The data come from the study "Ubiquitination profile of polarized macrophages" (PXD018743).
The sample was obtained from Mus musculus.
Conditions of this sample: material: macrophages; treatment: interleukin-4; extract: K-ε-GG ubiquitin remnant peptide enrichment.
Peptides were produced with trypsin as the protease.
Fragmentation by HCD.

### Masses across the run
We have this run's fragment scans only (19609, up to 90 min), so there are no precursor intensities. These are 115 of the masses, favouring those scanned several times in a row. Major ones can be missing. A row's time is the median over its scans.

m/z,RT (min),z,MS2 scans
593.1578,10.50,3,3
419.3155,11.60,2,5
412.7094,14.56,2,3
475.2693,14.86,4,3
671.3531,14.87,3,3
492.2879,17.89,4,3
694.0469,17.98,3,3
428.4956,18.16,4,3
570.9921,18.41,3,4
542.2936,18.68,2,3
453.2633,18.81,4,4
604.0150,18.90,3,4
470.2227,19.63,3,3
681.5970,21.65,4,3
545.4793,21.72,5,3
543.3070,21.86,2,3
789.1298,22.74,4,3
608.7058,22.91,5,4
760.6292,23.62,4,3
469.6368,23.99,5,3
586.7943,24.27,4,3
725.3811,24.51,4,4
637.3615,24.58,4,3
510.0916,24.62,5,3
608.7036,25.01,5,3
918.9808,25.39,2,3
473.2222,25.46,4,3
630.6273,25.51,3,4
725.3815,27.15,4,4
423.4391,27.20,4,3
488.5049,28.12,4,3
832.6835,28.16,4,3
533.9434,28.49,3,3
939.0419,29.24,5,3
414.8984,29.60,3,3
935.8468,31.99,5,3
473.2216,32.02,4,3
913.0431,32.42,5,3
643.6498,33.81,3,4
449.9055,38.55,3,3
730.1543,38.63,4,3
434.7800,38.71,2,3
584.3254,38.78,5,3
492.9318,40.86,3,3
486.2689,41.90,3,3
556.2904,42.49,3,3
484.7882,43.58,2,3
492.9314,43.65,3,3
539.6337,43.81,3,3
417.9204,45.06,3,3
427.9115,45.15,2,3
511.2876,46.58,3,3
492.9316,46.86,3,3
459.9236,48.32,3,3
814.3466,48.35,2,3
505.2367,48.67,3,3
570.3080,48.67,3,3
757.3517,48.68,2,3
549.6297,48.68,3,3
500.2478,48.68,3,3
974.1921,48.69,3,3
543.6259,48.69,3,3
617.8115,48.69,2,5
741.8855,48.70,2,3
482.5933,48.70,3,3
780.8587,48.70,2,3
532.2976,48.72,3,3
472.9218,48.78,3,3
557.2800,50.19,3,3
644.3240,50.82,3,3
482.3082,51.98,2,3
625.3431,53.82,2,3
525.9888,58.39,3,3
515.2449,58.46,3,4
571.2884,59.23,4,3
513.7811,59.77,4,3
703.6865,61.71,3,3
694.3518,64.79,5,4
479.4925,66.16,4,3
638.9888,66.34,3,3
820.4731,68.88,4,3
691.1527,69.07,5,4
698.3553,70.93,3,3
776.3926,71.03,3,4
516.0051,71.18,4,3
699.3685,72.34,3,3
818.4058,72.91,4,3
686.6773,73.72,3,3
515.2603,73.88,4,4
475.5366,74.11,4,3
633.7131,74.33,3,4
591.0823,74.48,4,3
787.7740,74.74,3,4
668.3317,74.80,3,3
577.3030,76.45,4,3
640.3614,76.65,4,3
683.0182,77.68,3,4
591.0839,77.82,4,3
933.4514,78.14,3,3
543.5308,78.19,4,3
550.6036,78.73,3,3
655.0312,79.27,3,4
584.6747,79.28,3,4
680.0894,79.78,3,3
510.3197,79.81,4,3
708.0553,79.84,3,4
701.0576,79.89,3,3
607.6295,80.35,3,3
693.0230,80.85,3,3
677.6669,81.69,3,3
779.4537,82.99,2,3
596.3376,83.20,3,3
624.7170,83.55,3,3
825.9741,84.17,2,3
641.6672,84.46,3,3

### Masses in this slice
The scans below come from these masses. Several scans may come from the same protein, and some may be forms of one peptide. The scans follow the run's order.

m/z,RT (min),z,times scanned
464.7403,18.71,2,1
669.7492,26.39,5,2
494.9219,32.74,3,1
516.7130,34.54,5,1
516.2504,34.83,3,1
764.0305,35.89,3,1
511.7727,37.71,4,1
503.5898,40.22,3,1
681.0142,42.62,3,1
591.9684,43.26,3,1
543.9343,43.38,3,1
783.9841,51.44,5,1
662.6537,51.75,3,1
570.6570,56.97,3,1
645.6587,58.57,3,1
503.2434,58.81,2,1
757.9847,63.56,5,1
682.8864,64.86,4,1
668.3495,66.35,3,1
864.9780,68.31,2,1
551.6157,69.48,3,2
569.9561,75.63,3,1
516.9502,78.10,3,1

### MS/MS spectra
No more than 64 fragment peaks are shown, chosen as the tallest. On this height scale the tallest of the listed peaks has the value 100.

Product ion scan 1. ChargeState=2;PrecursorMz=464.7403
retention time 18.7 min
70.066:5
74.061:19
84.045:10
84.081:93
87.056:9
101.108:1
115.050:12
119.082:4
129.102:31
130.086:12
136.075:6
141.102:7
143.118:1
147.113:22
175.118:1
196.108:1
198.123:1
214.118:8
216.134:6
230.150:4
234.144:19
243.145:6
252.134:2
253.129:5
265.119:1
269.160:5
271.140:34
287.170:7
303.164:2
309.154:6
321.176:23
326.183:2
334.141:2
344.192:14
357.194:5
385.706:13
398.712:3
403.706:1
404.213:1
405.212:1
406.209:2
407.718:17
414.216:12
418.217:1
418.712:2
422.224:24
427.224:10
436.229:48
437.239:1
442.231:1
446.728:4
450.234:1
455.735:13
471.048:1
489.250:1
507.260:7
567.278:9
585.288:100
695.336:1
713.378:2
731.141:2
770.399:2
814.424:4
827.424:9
Candidate sequences:
* TK[GG]YTSSK [very strong]
Source protein: Histone H2B type 1-C/E/G (H2bc4, Q6ZWY9) (or a close relative)
Peak assignments: a_1 = 74.06, Imm-K-NH3 = 84.08, Imm-K = 101.11, y_1-H2O = 129.10, y_1-NH3 = 130.09, Imm-Y = 136.08, y_1 = 147.11, y_2-H2O = 216.13, y_2 = 234.14, internal YT = 265.12, y_3-H2O = 303.16, y_3 = 321.18, b_2-H2O = 326.18, b_2 = 344.19, y_4-H2O = 404.21, y_6-H2O++ = 405.21, internal K[GG]Y = 406.21, y_6++ = 414.22, y_4 = 422.22, precursor-H2O++ = 455.74, b_3-H2O = 489.25, b_3 = 507.26, y_5-H2O = 567.28, y_5 = 585.29, b_5 = 695.34, y_6 = 827.42

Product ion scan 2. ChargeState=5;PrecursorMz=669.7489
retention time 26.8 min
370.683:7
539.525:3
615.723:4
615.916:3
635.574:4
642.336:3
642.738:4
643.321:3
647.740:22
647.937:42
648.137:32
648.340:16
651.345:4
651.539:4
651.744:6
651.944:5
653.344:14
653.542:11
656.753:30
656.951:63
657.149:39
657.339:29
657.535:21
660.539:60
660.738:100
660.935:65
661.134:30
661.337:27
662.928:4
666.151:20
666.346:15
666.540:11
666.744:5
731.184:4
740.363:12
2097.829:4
Candidate sequences: no peptide assigned

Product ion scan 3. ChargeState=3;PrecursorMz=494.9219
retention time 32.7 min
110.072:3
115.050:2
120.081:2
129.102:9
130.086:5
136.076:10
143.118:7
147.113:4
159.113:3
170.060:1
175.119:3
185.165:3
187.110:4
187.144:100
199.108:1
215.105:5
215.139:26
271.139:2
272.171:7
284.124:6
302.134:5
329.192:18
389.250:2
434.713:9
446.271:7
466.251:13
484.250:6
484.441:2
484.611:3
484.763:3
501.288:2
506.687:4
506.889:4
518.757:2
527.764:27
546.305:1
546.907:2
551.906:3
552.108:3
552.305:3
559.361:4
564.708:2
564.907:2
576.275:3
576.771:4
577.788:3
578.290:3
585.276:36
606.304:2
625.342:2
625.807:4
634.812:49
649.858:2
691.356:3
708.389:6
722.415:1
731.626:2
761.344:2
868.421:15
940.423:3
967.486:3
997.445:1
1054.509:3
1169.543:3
Candidate sequences:
* TLVDSVC[Carbamidomethyl]K[GG]HGPR [very strong]
Source protein: Transmembrane protein 135 (Tmem135, Q9CYV5)
Peak assignments: Imm-H = 110.07, y_1 = 175.12, a_2 = 187.14, b_2 = 215.14, y_2 = 272.17, internal VDS-H2O = 284.12, internal VDS = 302.13, y_3 = 329.19, y_6++ = 434.71, y_4 = 466.25, y_7++ = 484.25, y_8-H2O++ = 518.76, y_8++ = 527.76, y_9-H2O++ = 576.28, y_9-H2O++ iso1 = 576.77, b_9++ = 577.79, b_9++ iso1 = 578.29, y_9++ = 585.28, y_10-H2O++ = 625.81, y_10++ = 634.81, y_11++ = 691.36, y_5 = 708.39, y_6 = 868.42, y_7 = 967.49, y_9 = 1169.54

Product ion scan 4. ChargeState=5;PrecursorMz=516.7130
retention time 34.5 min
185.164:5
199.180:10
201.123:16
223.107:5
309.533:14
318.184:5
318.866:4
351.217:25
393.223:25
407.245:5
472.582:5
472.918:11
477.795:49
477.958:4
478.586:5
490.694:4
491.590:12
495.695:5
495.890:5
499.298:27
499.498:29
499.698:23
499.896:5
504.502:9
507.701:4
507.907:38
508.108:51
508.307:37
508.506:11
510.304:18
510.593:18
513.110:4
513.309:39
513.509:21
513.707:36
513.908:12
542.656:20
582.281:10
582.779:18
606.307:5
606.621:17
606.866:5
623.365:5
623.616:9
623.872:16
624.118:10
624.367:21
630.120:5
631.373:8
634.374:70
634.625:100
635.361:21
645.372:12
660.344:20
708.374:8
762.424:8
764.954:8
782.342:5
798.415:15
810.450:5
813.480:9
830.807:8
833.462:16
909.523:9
Candidate sequences: unassigned

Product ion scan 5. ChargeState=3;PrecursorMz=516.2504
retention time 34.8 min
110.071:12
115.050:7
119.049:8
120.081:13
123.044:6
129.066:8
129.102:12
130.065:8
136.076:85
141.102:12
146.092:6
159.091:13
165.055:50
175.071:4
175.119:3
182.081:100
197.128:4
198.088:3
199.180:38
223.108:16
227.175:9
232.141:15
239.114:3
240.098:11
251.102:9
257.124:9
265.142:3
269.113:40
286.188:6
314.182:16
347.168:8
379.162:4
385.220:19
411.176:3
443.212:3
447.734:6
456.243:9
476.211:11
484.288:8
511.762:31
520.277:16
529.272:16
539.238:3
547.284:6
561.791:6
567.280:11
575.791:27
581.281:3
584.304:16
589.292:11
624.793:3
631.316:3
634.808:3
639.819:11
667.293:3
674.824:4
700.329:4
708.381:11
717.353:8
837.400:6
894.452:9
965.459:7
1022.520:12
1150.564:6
Candidate sequences:
* K[GG]AAVSHWQQQSY [very strong]
Source protein: Catenin beta-1 (Ctnnb1, Q02248)
Peak assignments: Imm-H = 110.07, Imm-Y = 136.08, Imm-W = 159.09, y_1 = 182.08, y_2-H2O = 251.10, internal QQ = 257.12, y_2 = 269.11, a_2 = 286.19, b_2 = 314.18, y_3-H2O = 379.16, b_3 = 385.22, internal SHW = 411.18, b_7++ = 447.73, b_4 = 484.29, b_8++ = 511.76, internal SHWQ = 539.24, b_9-NH3++ = 567.28, b_9++ = 575.79, b_10++ = 639.82, b_11-NH3++ = 674.82, b_6 = 708.38, b_7 = 894.45, b_8 = 1022.52

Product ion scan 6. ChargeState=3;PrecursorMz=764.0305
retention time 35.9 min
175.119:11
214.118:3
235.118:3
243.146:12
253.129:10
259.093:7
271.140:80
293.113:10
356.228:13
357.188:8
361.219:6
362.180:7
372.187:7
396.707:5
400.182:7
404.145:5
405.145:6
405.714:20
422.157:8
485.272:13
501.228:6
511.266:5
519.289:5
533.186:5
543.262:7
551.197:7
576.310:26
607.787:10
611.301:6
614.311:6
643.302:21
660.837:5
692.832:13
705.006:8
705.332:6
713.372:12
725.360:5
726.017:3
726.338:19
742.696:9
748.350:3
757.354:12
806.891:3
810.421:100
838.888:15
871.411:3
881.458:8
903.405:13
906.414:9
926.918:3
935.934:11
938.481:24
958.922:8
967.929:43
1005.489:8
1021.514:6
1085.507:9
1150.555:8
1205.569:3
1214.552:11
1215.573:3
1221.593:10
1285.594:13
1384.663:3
Candidate sequences:
* IK[GG]EEYEVAEM[Oxidation]GAPHGSASVR [very strong]
Source protein: Interferon-induced transmembrane protein 3 (Ifitm3, Q9CQW9)
Peak assignments: y_1 = 175.12, internal PH = 235.12, internal EE = 259.09, internal EY = 293.11, b_2 = 356.23, y_7++ = 357.19, y_3 = 361.22, internal K[GG]E = 372.19, y_8-H2O++ = 396.71, internal EEY-H2O = 404.15, internal AEM[Oxidation]G = 405.15, y_8++ = 405.71, internal EEY = 422.16, b_3 = 485.27, internal K[GG]EE = 501.23, y_11-CH4SO++ = 511.27, y_5 = 519.29, y_11++ = 543.26, internal EEYE = 551.20, y_6 = 576.31, y_12++ = 607.79, y_13-CH4SO++ = 611.30, b_4 = 614.31, y_13++ = 643.30, y_14-CH4SO++ = 660.84, y_14++ = 692.83, y_7 = 713.37, y_15-CH4SO++ = 725.36, y_19+++ = 726.34, precursor-CH4SO+++ = 742.70, y_15-H2O++ = 748.35, y_15++ = 757.35, y_16-CH4SO++ = 806.89, y_8 = 810.42, y_16++ = 838.89, y_17-CH4SO++ = 871.41, y_9 = 881.46, y_17++ = 903.41, b_6 = 906.41, y_18-CH4SO++ = 935.93, y_10 = 938.48, y_18-H2O++ = 958.92, y_18++ = 967.93, b_7 = 1005.49, y_11-CH4SO = 1021.51, y_11 = 1085.51, y_12-CH4SO = 1150.56, b_9 = 1205.57, y_12 = 1214.55, y_13-CH4SO = 1221.59, y_13 = 1285.59, y_14 = 1384.66

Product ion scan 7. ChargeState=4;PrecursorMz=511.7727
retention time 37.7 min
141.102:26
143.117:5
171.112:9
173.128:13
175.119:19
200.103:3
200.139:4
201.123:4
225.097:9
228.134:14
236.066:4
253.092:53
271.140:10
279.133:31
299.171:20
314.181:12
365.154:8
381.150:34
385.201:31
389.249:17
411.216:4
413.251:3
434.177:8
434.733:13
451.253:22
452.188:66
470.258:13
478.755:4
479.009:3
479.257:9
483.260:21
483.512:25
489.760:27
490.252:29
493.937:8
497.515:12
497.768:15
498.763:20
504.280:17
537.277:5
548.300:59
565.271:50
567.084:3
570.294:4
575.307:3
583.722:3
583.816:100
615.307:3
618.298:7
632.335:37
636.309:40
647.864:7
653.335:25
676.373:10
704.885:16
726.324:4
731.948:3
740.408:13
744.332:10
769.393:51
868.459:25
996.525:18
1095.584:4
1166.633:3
Candidate sequences:
* DHQALAK[GG]AVQVHQDTLR [very strong]
Source protein: Protein argonaute-2 (Ago2, Q8CJG0)
Peak assignments: internal AV-CO = 143.12, internal AV = 171.11, y_1 = 175.12, internal QA = 200.10, internal VQ-CO = 200.14, a_2 = 225.10, internal VQ = 228.13, b_2 = 253.09, internal AVQ = 299.17, internal AK[GG] = 314.18, b_3 = 381.15, y_6++ = 385.20, y_3 = 389.25, internal K[GG]AV = 413.25, b_4-H2O = 434.18, y_7++ = 434.73, b_4 = 452.19, y_11+++ = 470.26, y_8-H2O++ = 489.76, y_8-NH3++ = 490.25, y_12+++ = 493.94, y_8++ = 498.76, y_4 = 504.28, a_5 = 537.28, y_9++ = 548.30, b_5 = 565.27, y_10-NH3++ = 575.31, y_10++ = 583.82, y_5-NH3 = 615.31, b_6-H2O = 618.30, y_5 = 632.34, b_6 = 636.31, y_11++ = 704.89, y_12++ = 740.41, y_6 = 769.39, y_7 = 868.46, y_8 = 996.53, y_9 = 1095.58, y_10 = 1166.63

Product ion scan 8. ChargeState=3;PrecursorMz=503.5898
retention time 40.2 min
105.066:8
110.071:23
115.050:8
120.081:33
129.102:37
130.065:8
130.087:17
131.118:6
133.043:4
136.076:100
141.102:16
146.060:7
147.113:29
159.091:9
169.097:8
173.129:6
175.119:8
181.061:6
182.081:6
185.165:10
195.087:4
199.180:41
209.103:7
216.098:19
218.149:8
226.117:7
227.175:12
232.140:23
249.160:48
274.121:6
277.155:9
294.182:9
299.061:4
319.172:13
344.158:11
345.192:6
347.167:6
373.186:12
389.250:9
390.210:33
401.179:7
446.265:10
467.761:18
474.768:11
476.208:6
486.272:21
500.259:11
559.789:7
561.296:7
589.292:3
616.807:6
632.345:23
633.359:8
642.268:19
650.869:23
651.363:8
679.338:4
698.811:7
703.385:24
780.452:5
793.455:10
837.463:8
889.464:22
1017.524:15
Candidate sequences:
* YLSQQWAK[GG]ASGR [very strong]
Source protein: General transcription factor IIF subunit 2 (Gtf2f2, Q8R0A0)
Peak assignments: Imm-Y = 136.08, Imm-W = 159.09, y_1 = 175.12, internal ASG = 216.10, y_2 = 232.14, a_2 = 249.16, b_2 = 277.16, y_3 = 319.17, internal SQQ = 344.16, y_4-NH3 = 373.19, y_4 = 390.21, y_8-H2O++ = 500.26, y_10++ = 616.81, y_5 = 632.35, y_6 = 703.39, y_7 = 889.46, y_8 = 1017.52

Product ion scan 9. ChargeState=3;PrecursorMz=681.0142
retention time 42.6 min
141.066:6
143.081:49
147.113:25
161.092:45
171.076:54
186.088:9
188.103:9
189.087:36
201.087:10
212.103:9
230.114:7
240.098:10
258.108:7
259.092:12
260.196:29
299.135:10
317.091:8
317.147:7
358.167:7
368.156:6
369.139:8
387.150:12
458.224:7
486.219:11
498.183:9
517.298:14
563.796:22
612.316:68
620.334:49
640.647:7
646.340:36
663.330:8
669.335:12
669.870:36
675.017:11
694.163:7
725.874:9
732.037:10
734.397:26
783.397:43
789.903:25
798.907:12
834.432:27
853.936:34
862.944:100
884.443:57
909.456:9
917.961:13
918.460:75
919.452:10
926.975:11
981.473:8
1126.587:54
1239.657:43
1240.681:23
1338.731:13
Candidate sequences:
* STQGAEEVLK[GG]THEEQLK [very strong]
Source protein: Plectin (Plec, Q9QXS1)
Peak assignments: y_1 = 147.11, a_2 = 161.09, b_2-H2O = 171.08, internal QG = 186.09, b_2 = 189.09, internal AE = 201.09, internal TQ-H2O = 212.10, internal TQ = 230.11, internal EQ-H2O = 240.10, internal EQ = 258.11, internal EE = 259.09, y_2 = 260.20, b_3-H2O = 299.14, b_3 = 317.15, internal THE = 368.16, internal EEQ-H2O = 369.14, internal EEQ = 387.15, y_4 = 517.30, y_8++ = 563.80, y_9++ = 620.33, y_5 = 646.34, y_10++ = 669.87, precursor-H2O+++ = 675.02, y_11-NH3++ = 725.87, y_11++ = 734.40, y_6 = 783.40, y_12-H2O++ = 789.90, y_12++ = 798.91, y_13++ = 834.43, y_14-H2O++ = 853.94, y_14++ = 862.94, y_7 = 884.44, y_15-H2O++ = 917.96, y_15-NH3++ = 918.46, y_15++ = 926.98, y_8 = 1126.59, y_9 = 1239.66, y_10 = 1338.73

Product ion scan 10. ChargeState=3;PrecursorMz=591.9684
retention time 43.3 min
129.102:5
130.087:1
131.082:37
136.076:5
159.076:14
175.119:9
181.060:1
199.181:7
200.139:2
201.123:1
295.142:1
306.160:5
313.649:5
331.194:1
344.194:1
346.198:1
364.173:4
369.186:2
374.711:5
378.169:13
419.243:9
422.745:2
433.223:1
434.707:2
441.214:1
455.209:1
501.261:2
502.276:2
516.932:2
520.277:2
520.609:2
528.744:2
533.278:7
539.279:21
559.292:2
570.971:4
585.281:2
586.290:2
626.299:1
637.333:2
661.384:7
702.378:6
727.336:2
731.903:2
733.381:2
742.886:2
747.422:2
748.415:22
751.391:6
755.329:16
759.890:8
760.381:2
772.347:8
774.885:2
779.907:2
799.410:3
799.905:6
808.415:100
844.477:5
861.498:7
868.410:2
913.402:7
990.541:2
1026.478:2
Candidate sequences:
* SAPDRQEEISK[GG]LMR [very strong]
Source protein: Protein argonaute-2 (Ago2, Q8CJG0)
Peak assignments: a_2 = 131.08, b_2 = 159.08, y_1 = 175.12, internal IS = 201.12, y_2 = 306.16, y_4++ = 331.19, internal PDR = 369.19, y_5++ = 374.71, y_3 = 419.24, y_12+++ = 539.28, precursor-NH3+++ = 586.29, y_4 = 661.38, y_10++ = 702.38, y_5 = 748.42, internal PDRQEE = 755.33, y_11++ = 759.89, y_12-H2O++ = 799.41, y_12-NH3++ = 799.91, y_12++ = 808.42, y_6-NH3 = 844.48, y_6 = 861.50, b_8 = 913.40, y_7 = 990.54, b_9 = 1026.48

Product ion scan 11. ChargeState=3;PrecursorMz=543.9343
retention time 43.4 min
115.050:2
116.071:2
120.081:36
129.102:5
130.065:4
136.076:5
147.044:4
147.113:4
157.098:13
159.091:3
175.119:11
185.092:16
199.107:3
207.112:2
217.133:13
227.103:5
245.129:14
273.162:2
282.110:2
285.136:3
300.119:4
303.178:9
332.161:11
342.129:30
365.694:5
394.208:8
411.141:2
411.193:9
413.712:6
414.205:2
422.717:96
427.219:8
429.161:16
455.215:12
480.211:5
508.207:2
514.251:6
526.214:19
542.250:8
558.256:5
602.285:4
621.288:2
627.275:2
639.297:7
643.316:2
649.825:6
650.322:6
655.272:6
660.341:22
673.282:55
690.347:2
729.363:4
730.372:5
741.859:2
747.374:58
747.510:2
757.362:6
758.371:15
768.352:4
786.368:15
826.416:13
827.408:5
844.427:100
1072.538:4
Candidate sequences:
* FPSPEDIPSDK[GG]QR [very strong]
Source protein: Interferon regulatory factor 5 (Irf5, P56477)
Peak assignments: Imm-F = 120.08, internal PS-CO = 157.10, y_1 = 175.12, internal PS = 185.09, internal PE-CO = 199.11, a_2 = 217.13, internal PE = 227.10, b_2 = 245.13, y_3++ = 273.16, internal PSD-H2O = 282.11, internal PSD = 300.12, y_2 = 303.18, b_3 = 332.16, internal PED = 342.13, y_6-H2O++ = 413.71, y_6-NH3++ = 414.21, y_6++ = 422.72, internal SPED = 429.16, internal PEDI = 455.22, internal PSPED = 526.21, b_5 = 558.26, internal PSPEDI = 639.30, y_4-NH3 = 643.32, y_10++ = 649.83, y_10++ iso1 = 650.32, b_6-H2O = 655.27, y_4 = 660.34, b_6 = 673.28, y_5-H2O = 729.36, y_12++ = 741.86, y_5 = 747.37, a_7 = 758.37, b_7-H2O = 768.35, b_7 = 786.37, y_6-H2O = 826.42, y_6-NH3 = 827.41, y_6 = 844.43, y_8 = 1072.54

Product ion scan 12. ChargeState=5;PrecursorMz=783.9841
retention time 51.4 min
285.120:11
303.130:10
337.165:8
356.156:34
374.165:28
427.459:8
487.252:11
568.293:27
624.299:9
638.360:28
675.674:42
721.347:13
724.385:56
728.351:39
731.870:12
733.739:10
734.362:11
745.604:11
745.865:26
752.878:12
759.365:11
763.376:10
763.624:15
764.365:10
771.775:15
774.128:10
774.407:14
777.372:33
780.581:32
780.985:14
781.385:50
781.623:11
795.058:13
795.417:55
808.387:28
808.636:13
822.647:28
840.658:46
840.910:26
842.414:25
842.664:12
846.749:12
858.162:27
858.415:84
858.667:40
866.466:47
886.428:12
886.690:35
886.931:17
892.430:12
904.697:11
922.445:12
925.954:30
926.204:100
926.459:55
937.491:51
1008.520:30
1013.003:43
Candidate sequences: no peptide assigned

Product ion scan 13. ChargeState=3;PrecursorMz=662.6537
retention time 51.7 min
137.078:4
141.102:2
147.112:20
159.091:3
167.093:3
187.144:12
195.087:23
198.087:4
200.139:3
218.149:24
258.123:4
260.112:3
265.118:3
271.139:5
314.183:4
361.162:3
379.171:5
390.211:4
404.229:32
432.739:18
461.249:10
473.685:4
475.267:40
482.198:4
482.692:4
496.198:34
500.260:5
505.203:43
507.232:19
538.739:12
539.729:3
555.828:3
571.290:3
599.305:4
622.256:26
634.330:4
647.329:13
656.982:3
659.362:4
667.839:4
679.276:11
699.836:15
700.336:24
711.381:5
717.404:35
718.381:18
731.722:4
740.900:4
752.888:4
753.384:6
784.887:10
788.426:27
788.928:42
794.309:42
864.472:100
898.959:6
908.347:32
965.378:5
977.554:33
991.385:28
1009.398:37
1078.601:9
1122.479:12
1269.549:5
Candidate sequences:
* HGPSQDGDNTIFK[GG]AWAK [very strong]
Source protein: Interferon regulatory factor 5 (Irf5, P56477)
Peak assignments: y_1 = 147.11, Imm-W = 159.09, a_2 = 167.09, b_2 = 195.09, y_2-H2O = 200.14, y_2 = 218.15, internal AW = 258.12, internal K[GG]A = 314.18, b_4-H2O = 361.16, b_4 = 379.17, internal FK[GG] = 390.21, y_3 = 404.23, y_6++ = 432.74, internal FK[GG]A = 461.25, y_4 = 475.27, b_10-H2O++ = 496.20, internal K[GG]AW = 500.26, b_10++ = 505.20, b_5 = 507.23, b_6 = 622.26, internal FK[GG]AW = 647.33, precursor-NH3+++ = 656.98, b_7 = 679.28, y_5 = 717.40, b_8 = 794.31, y_6 = 864.47, b_9 = 908.35, y_7 = 977.55, b_10-H2O = 991.39, b_10 = 1009.40, y_8 = 1078.60, b_11 = 1122.48, b_12 = 1269.55

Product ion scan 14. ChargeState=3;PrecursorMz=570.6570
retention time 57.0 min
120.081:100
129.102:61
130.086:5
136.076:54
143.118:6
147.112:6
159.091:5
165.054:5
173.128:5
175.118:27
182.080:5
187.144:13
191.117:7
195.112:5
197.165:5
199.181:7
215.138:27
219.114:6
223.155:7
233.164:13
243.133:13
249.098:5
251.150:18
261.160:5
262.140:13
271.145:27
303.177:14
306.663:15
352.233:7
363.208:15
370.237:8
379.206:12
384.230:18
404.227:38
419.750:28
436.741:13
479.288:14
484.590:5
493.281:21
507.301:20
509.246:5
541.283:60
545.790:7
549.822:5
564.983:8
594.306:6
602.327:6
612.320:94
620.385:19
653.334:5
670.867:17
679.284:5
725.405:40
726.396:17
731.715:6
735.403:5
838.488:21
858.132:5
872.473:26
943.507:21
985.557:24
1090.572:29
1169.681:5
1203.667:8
Candidate sequences:
* KLQHLFAFLAHTQR [very strong]
Source protein: Ubiquitin carboxyl-terminal hydrolase 38 (Usp38, Q8BW70)
Peak assignments: Imm-F = 120.08, y_1 = 175.12, internal FA-CO = 191.12, internal FA = 219.11, internal HL-CO = 223.16, internal LF-CO = 233.16, internal HL = 251.15, internal LF = 261.16, y_4-H2O++ = 262.14, y_4++ = 271.15, y_2 = 303.18, y_5++ = 306.66, b_3-H2O = 352.23, y_6++ = 363.21, internal LQH = 379.21, b_6++ = 384.23, y_3 = 404.23, b_7++ = 419.75, y_7++ = 436.74, b_8++ = 493.28, b_4 = 507.30, y_4 = 541.28, y_9++ = 545.79, b_9++ = 549.82, precursor-NH3+++ = 564.98, y_5-H2O = 594.31, y_10++ = 602.33, y_5 = 612.32, b_5 = 620.39, y_11++ = 670.87, y_6 = 725.41, b_7 = 838.49, y_7 = 872.47, y_8 = 943.51, b_8 = 985.56, y_9 = 1090.57, b_10 = 1169.68, y_10 = 1203.67

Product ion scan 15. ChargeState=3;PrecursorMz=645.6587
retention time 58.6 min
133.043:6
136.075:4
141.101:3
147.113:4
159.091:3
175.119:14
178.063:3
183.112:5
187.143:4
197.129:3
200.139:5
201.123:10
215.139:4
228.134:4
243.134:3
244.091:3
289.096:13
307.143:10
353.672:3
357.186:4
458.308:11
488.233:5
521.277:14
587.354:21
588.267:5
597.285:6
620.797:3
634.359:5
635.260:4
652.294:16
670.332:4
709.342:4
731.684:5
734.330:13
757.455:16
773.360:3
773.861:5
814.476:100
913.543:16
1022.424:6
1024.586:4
Candidate sequences:
* NK[GG]MM[Oxidation]VC[Carbamidomethyl]QVGGIEALVR [strong]
* NK[GG]M[Oxidation]MVC[Carbamidomethyl]QVGGIEALVR [very weak]
Positional isomers that this scan does not fully resolve.
Source protein: Catenin beta-1 (Ctnnb1, Q02248)
Peak assignments (best match): Imm-C(cam) = 133.04, y_1 = 175.12, internal QV-CO = 200.14, internal IE-CO = 215.14, internal QV = 228.13, internal IE = 243.13, internal C[Carbamidomethyl]Q = 289.10, b_2 = 357.19, y_4 = 458.31, b_3 = 488.23, y_5 = 587.35, b_4 = 635.26, b_5-CH4SO = 670.33, b_5 = 734.33, y_7 = 757.46, y_8 = 814.48, y_9 = 913.54, b_7 = 1022.42, y_10-NH3 = 1024.59

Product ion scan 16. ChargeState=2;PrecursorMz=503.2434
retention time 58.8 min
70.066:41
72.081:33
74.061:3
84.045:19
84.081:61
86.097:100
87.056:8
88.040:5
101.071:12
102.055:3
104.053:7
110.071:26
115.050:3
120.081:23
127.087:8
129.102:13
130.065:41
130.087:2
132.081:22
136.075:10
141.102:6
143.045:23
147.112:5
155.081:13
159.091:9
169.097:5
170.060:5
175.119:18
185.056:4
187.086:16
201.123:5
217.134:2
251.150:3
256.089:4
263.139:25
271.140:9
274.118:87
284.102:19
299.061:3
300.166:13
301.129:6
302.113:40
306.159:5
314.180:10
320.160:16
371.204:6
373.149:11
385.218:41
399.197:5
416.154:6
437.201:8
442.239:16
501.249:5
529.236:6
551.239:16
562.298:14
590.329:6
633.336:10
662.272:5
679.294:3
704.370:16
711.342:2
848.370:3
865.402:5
Candidate sequences: unknown

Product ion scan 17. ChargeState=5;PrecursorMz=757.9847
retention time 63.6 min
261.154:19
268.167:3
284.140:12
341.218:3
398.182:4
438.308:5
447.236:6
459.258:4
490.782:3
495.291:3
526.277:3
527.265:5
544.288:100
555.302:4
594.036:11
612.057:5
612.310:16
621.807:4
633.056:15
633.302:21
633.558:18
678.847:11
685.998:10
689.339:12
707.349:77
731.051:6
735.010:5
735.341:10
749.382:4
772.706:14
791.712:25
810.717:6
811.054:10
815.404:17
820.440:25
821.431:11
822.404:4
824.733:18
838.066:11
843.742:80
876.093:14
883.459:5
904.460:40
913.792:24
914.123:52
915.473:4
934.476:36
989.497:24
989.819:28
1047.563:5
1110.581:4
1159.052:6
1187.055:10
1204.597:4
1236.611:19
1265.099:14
Candidate sequences:
* VPLKHEYIENVGQC[Carbamidomethyl]HNHM[Oxidation]IGVGPILNIYPWNK [very strong]
Source protein: Trimethyllysine dioxygenase, mitochondrial (Tmlhe, Q91ZE0)
Peak assignments: y_2 = 261.15, internal GPI = 268.17, internal PW = 284.14, internal ILN = 341.22, internal PWN = 398.18, b_4 = 438.31, y_3 = 447.24, b_8++ = 490.78, y_4-H2O = 526.28, y_4-NH3 = 527.27, y_4 = 544.29, b_9++ = 555.30, b_17+++ = 686.00, y_5 = 707.35, b_18+++ = 735.01, b_18+++ iso1 = 735.34, b_19+++ = 772.71, b_20+++ = 791.71, y_6 = 820.44, b_21+++ = 824.73, b_22+++ = 843.74, b_23+++ = 876.09, b_24+++ = 913.79, b_24+++ iso1 = 914.12, y_7 = 934.48, b_26+++ = 989.50, y_8 = 1047.56, b_20++ = 1187.06, b_21++ = 1236.61, b_22++ = 1265.10

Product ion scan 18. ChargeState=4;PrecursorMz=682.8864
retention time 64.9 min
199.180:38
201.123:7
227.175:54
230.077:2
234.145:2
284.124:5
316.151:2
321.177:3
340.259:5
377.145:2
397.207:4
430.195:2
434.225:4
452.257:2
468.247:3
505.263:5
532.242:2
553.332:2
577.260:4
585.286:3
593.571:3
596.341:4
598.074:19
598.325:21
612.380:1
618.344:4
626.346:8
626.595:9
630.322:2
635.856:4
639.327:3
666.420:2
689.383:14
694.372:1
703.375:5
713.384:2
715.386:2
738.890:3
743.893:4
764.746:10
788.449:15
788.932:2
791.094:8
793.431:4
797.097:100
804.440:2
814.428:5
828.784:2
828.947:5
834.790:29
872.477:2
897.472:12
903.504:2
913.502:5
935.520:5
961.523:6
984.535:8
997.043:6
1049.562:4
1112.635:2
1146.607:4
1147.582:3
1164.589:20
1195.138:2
Relative to scan 1, the neutral mass is about 1800.05 Da heavier. The peaks in common include that scan's y_2, y_3 and y_5.
Candidate sequences:
* LLLPGELAKHAVSEGTKAVTKYTSSK [very strong]
Source protein: Histone H2B type 1-C/E/G (H2bc4, Q6ZWY9) (or a close relative)
Peak assignments: a_2 = 199.18, internal VT = 201.12, b_2 = 227.18, y_2 = 234.15, internal PGE = 284.12, internal VSE = 316.15, y_3 = 321.18, b_3 = 340.26, internal LPGE = 397.21, internal PGELA = 468.25, y_5 = 585.29, internal PGELAK = 596.34, y_23++++ = 598.07, y_23++++ iso1 = 598.33, y_24++++ = 626.35, y_24++++ iso1 = 626.60, y_12++ = 635.86, y_6 = 713.38, y_14++ = 743.89, y_22+++ = 764.75, y_15++ = 793.43, y_23+++ = 797.10, y_7 = 814.43, y_16++ = 828.95, y_24+++ = 834.79, y_25+++ = 872.48, y_17++ = 897.47, y_8 = 913.50, y_18++ = 961.52, y_9 = 984.54, y_19++ = 997.04, y_10 = 1112.64, y_22++ = 1146.61, y_23++ = 1195.14

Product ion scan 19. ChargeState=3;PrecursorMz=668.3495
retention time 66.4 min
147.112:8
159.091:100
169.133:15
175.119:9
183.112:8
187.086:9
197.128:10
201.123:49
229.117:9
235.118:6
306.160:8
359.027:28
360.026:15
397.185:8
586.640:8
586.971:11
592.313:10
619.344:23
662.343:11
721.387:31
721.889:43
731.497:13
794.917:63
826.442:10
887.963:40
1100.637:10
Candidate sequences:
* EVWFGFHQSVRPSLWK [strong]
Source protein: Protein argonaute-2 (Ago2, Q8CJG0)
Peak assignments: y_1 = 147.11, Imm-W = 159.09, a_2 = 201.12, b_2 = 229.12, b_3-H2O = 397.19, y_14+++ = 592.31, y_10++ = 619.34, precursor-H2O+++ = 662.34, y_12++ = 721.39, y_12++ iso1 = 721.89, y_13++ = 794.92, y_14++ = 887.96

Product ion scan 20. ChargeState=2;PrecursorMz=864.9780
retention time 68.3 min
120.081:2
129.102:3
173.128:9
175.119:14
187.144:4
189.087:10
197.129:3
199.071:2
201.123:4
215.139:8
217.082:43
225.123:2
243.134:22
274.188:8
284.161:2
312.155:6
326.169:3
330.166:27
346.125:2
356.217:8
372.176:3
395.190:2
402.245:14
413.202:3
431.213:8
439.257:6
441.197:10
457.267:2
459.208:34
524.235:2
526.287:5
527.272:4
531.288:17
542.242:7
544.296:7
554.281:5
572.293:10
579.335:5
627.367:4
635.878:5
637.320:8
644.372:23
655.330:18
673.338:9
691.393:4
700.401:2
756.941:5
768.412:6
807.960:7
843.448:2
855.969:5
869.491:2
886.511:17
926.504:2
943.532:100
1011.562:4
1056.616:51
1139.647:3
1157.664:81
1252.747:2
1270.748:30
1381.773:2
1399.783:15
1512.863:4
Candidate sequences:
* SELELTLGK[GG]LEQVR [very strong]
Source protein: Plectin (Plec, Q9QXS1)
Peak assignments: y_1 = 175.12, internal LT-CO = 187.14, a_2 = 189.09, internal LT-H2O = 197.13, b_2-H2O = 199.07, internal LT = 215.14, b_2 = 217.08, internal EL-H2O = 225.12, internal EL = 243.13, y_2 = 274.19, b_3-H2O = 312.16, b_3 = 330.17, internal LEL = 356.22, internal ELE = 372.18, y_3 = 402.25, a_4 = 431.21, b_4-H2O = 441.20, internal LELT = 457.27, b_4 = 459.21, y_4 = 531.29, a_5 = 544.30, b_5-H2O = 554.28, b_5 = 572.29, y_9++ = 579.34, y_10-NH3++ = 627.37, y_10++ = 635.88, y_5 = 644.37, b_6-H2O = 655.33, b_6 = 673.34, y_11-H2O++ = 691.39, y_11++ = 700.40, y_12++ = 756.94, b_7-H2O = 768.41, b_8 = 843.45, precursor-H2O++ = 855.97, y_6-NH3 = 869.49, y_6 = 886.51, y_7-NH3 = 926.50, y_7 = 943.53, y_8 = 1056.62, y_9-H2O = 1139.65, y_9 = 1157.66, y_10-H2O = 1252.75, y_10 = 1270.75, y_11-H2O = 1381.77, y_11 = 1399.78, y_12 = 1512.86

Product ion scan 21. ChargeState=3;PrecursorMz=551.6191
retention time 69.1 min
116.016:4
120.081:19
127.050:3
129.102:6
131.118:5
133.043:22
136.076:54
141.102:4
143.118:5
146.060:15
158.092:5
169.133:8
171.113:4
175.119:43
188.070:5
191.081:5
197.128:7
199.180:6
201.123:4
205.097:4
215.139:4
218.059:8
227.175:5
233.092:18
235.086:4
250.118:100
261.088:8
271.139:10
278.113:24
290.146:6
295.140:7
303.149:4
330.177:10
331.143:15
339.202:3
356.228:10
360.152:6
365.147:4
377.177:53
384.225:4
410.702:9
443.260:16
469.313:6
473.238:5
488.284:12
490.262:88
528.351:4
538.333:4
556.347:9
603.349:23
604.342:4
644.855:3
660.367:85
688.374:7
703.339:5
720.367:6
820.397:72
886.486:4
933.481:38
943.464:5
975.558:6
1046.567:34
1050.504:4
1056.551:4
Candidate sequences:
* NYSK[GG]LLC[Carbamidomethyl]GLLSDR [very strong]
Source protein: Macrophage migration inhibitory factor (Mif, P34884)
Peak assignments: Imm-C(cam) = 133.04, Imm-Y = 136.08, internal GL-CO = 143.12, y_1-NH3 = 158.09, internal GL = 171.11, y_1 = 175.12, internal LL-CO = 199.18, internal LS = 201.12, internal C[Carbamidomethyl]G = 218.06, internal LL = 227.18, a_2 = 250.12, b_2-NH3 = 261.09, b_2 = 278.11, y_2 = 290.15, b_4-H2O++ = 295.14, internal SK[GG] = 330.18, internal LC[Carbamidomethyl]G = 331.14, internal K[GG]L = 356.23, y_3-NH3 = 360.15, b_3 = 365.15, y_3 = 377.18, y_7++ = 410.70, internal SK[GG]L = 443.26, internal K[GG]LL = 469.31, y_4-NH3 = 473.24, y_4 = 490.26, internal SK[GG]LL = 556.35, y_5 = 603.35, y_10++ = 644.86, y_6 = 660.37, y_11++ = 688.37, b_5-NH3 = 703.34, b_5 = 720.37, y_7 = 820.40, y_8 = 933.48, y_9 = 1046.57, b_8 = 1050.50

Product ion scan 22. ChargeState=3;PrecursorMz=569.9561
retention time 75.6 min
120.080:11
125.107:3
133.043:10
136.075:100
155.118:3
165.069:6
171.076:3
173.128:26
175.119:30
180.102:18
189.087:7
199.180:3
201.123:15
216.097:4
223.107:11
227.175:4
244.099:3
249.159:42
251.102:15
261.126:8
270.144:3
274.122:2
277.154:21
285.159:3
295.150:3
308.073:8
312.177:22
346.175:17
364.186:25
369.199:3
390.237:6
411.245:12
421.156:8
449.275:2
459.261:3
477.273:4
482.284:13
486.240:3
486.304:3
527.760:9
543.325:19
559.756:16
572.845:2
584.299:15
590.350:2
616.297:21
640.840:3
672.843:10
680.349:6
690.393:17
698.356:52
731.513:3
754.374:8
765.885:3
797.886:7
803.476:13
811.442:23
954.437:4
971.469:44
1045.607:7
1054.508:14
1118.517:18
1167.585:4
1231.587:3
Candidate sequences:
* LSYLLM[Oxidation]C[Carbamidomethyl]LESAVHR [very strong]
Source protein: Golgi apparatus protein 1 (Glg1, Q61543)
Peak assignments: Imm-C(cam) = 133.04, Imm-Y = 136.08, a_2 = 173.13, y_1 = 175.12, internal LL-CO = 199.18, b_2 = 201.12, internal SY-CO = 223.11, internal LL = 227.18, internal YL-CO = 249.16, internal SY = 251.10, internal LM[Oxidation] = 261.13, internal C[Carbamidomethyl]L = 274.12, internal YL = 277.15, y_5++ = 285.16, y_2-NH3 = 295.15, internal M[Oxidation]C[Carbamidomethyl] = 308.07, y_2 = 312.18, b_3-H2O = 346.18, b_3 = 364.19, internal YLL = 390.24, y_3 = 411.25, internal LM[Oxidation]C[Carbamidomethyl] = 421.16, a_4 = 449.28, b_4-H2O = 459.26, b_4 = 477.27, y_4 = 482.28, y_8++ = 486.24, y_9-CH4SO++ = 527.76, y_9++ = 559.76, y_10-CH4SO++ = 584.30, b_5 = 590.35, y_10++ = 616.30, y_11-CH4SO++ = 640.84, y_11++ = 672.84, y_6-H2O = 680.35, y_6 = 698.36, y_12++ = 754.37, y_13-CH4SO++ = 765.89, y_13++ = 797.89, y_7 = 811.44, y_8-NH3 = 954.44, y_8 = 971.47, y_9-CH4SO = 1054.51, y_10-CH4SO = 1167.59, y_10 = 1231.59

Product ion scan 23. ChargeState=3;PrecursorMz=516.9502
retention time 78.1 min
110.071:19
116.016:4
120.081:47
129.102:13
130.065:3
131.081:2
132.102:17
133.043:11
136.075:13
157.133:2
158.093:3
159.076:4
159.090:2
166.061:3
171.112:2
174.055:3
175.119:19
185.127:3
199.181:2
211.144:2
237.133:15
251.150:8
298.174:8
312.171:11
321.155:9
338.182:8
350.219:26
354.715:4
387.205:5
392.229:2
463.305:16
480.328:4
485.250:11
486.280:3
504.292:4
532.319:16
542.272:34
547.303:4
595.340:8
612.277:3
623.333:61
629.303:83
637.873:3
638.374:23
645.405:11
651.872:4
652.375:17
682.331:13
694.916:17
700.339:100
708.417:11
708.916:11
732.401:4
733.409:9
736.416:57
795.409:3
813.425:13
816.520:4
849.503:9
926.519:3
Candidate sequences:
* VHLLC[Carbamidomethyl]LLASGFYR [very strong]
Source protein: DNA repair protein complementing XP-C cells homolog (Xpc, P51612)
Peak assignments: Imm-H = 110.07, Imm-F = 120.08, internal AS-CO = 131.08, Imm-C(cam) = 133.04, Imm-Y = 136.08, internal LA-CO = 157.13, y_1-NH3 = 158.09, internal AS = 159.08, y_1 = 175.12, internal LA = 185.13, b_2 = 237.13, internal HL = 251.15, b_5++ = 312.17, y_2-NH3 = 321.16, y_2 = 338.18, b_3 = 350.22, internal LLC[Carbamidomethyl] = 387.21, b_4 = 463.31, y_3 = 485.25, b_9++ = 504.29, y_4 = 542.27, a_5 = 595.34, y_5-NH3 = 612.28, b_5 = 623.33, y_5 = 629.30, y_6-H2O = 682.33, y_6 = 700.34, b_6 = 736.42, y_7-H2O = 795.41, y_7 = 813.43, b_7 = 849.50

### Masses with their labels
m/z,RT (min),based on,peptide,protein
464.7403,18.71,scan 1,TK[GG]YTSSK,H2bc4 (or a close relative)
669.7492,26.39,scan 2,no label,-
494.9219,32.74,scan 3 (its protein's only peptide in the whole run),TLVDSVC[Carbamidomethyl]K[GG]HGPR,Tmem135 (rests on one peptide)
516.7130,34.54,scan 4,no label,-
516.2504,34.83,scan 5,K[GG]AAVSHWQQQSY,Ctnnb1
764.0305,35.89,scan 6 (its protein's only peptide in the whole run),IK[GG]EEYEVAEM[Oxidation]GAPHGSASVR,Ifitm3 (rests on one peptide)
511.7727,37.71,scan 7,DHQALAK[GG]AVQVHQDTLR,Ago2
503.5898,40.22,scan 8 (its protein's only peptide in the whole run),YLSQQWAK[GG]ASGR,Gtf2f2 (rests on one peptide)
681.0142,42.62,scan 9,STQGAEEVLK[GG]THEEQLK,Plec
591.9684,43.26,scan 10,SAPDRQEEISK[GG]LMR,Ago2
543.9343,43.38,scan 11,FPSPEDIPSDK[GG]QR,Irf5
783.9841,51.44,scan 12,no label,-
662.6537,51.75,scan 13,HGPSQDGDNTIFK[GG]AWAK,Irf5
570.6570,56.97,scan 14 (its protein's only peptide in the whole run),KLQHLFAFLAHTQR,Usp38 (rests on one peptide)
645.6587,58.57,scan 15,NK[GG]MM[Oxidation]VC[Carbamidomethyl]QVGGIEALVR (site uncertain),Ctnnb1
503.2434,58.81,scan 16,no label,-
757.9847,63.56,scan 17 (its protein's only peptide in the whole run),VPLKHEYIENVGQC[Carbamidomethyl]HNHM[Oxidation]IGVGPILNIYPWNK,Tmlhe (rests on one peptide)
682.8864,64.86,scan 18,LLLPGELAKHAVSEGTKAVTKYTSSK,H2bc4 (or a close relative)
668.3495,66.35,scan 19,EVWFGFHQSVRPSLWK,Ago2
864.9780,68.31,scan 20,SELELTLGK[GG]LEQVR,Plec
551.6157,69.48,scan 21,NYSK[GG]LLC[Carbamidomethyl]GLLSDR,Mif
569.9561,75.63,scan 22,LSYLLM[Oxidation]C[Carbamidomethyl]LESAVHR,Glg1
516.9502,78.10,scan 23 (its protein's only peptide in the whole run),VHLLC[Carbamidomethyl]LLASGFYR,Xpc (rests on one peptide)

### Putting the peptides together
- Scans 1 and 18: 2 peptides of Histone H2B type 1-C/E/G (H2bc4, Q6ZWY9). These scans cover residues 101-126 of its 126 residues. Each could also come from a close relative.
- Scans 5 and 15: 2 peptides of Catenin beta-1 (Ctnnb1, Q02248). These scans cover residues 19-30 and 434-449 of its 781 residues.
- Scans 7, 10 and 19: 3 peptides of Protein argonaute-2 (Ago2, Q8CJG0). These scans cover residues 198-213, 372-385 and 839-855 of its 860 residues.
- Scans 9 and 20: 2 peptides of Plectin (Plec, Q9QXS1). These scans cover residues 1210-1223 and 1242-1258 of its 4691 residues.
- Scans 11 and 13: 2 peptides of Interferon regulatory factor 5 (Irf5, P56477). These scans cover residues 53-69 and 298-310 of its 497 residues.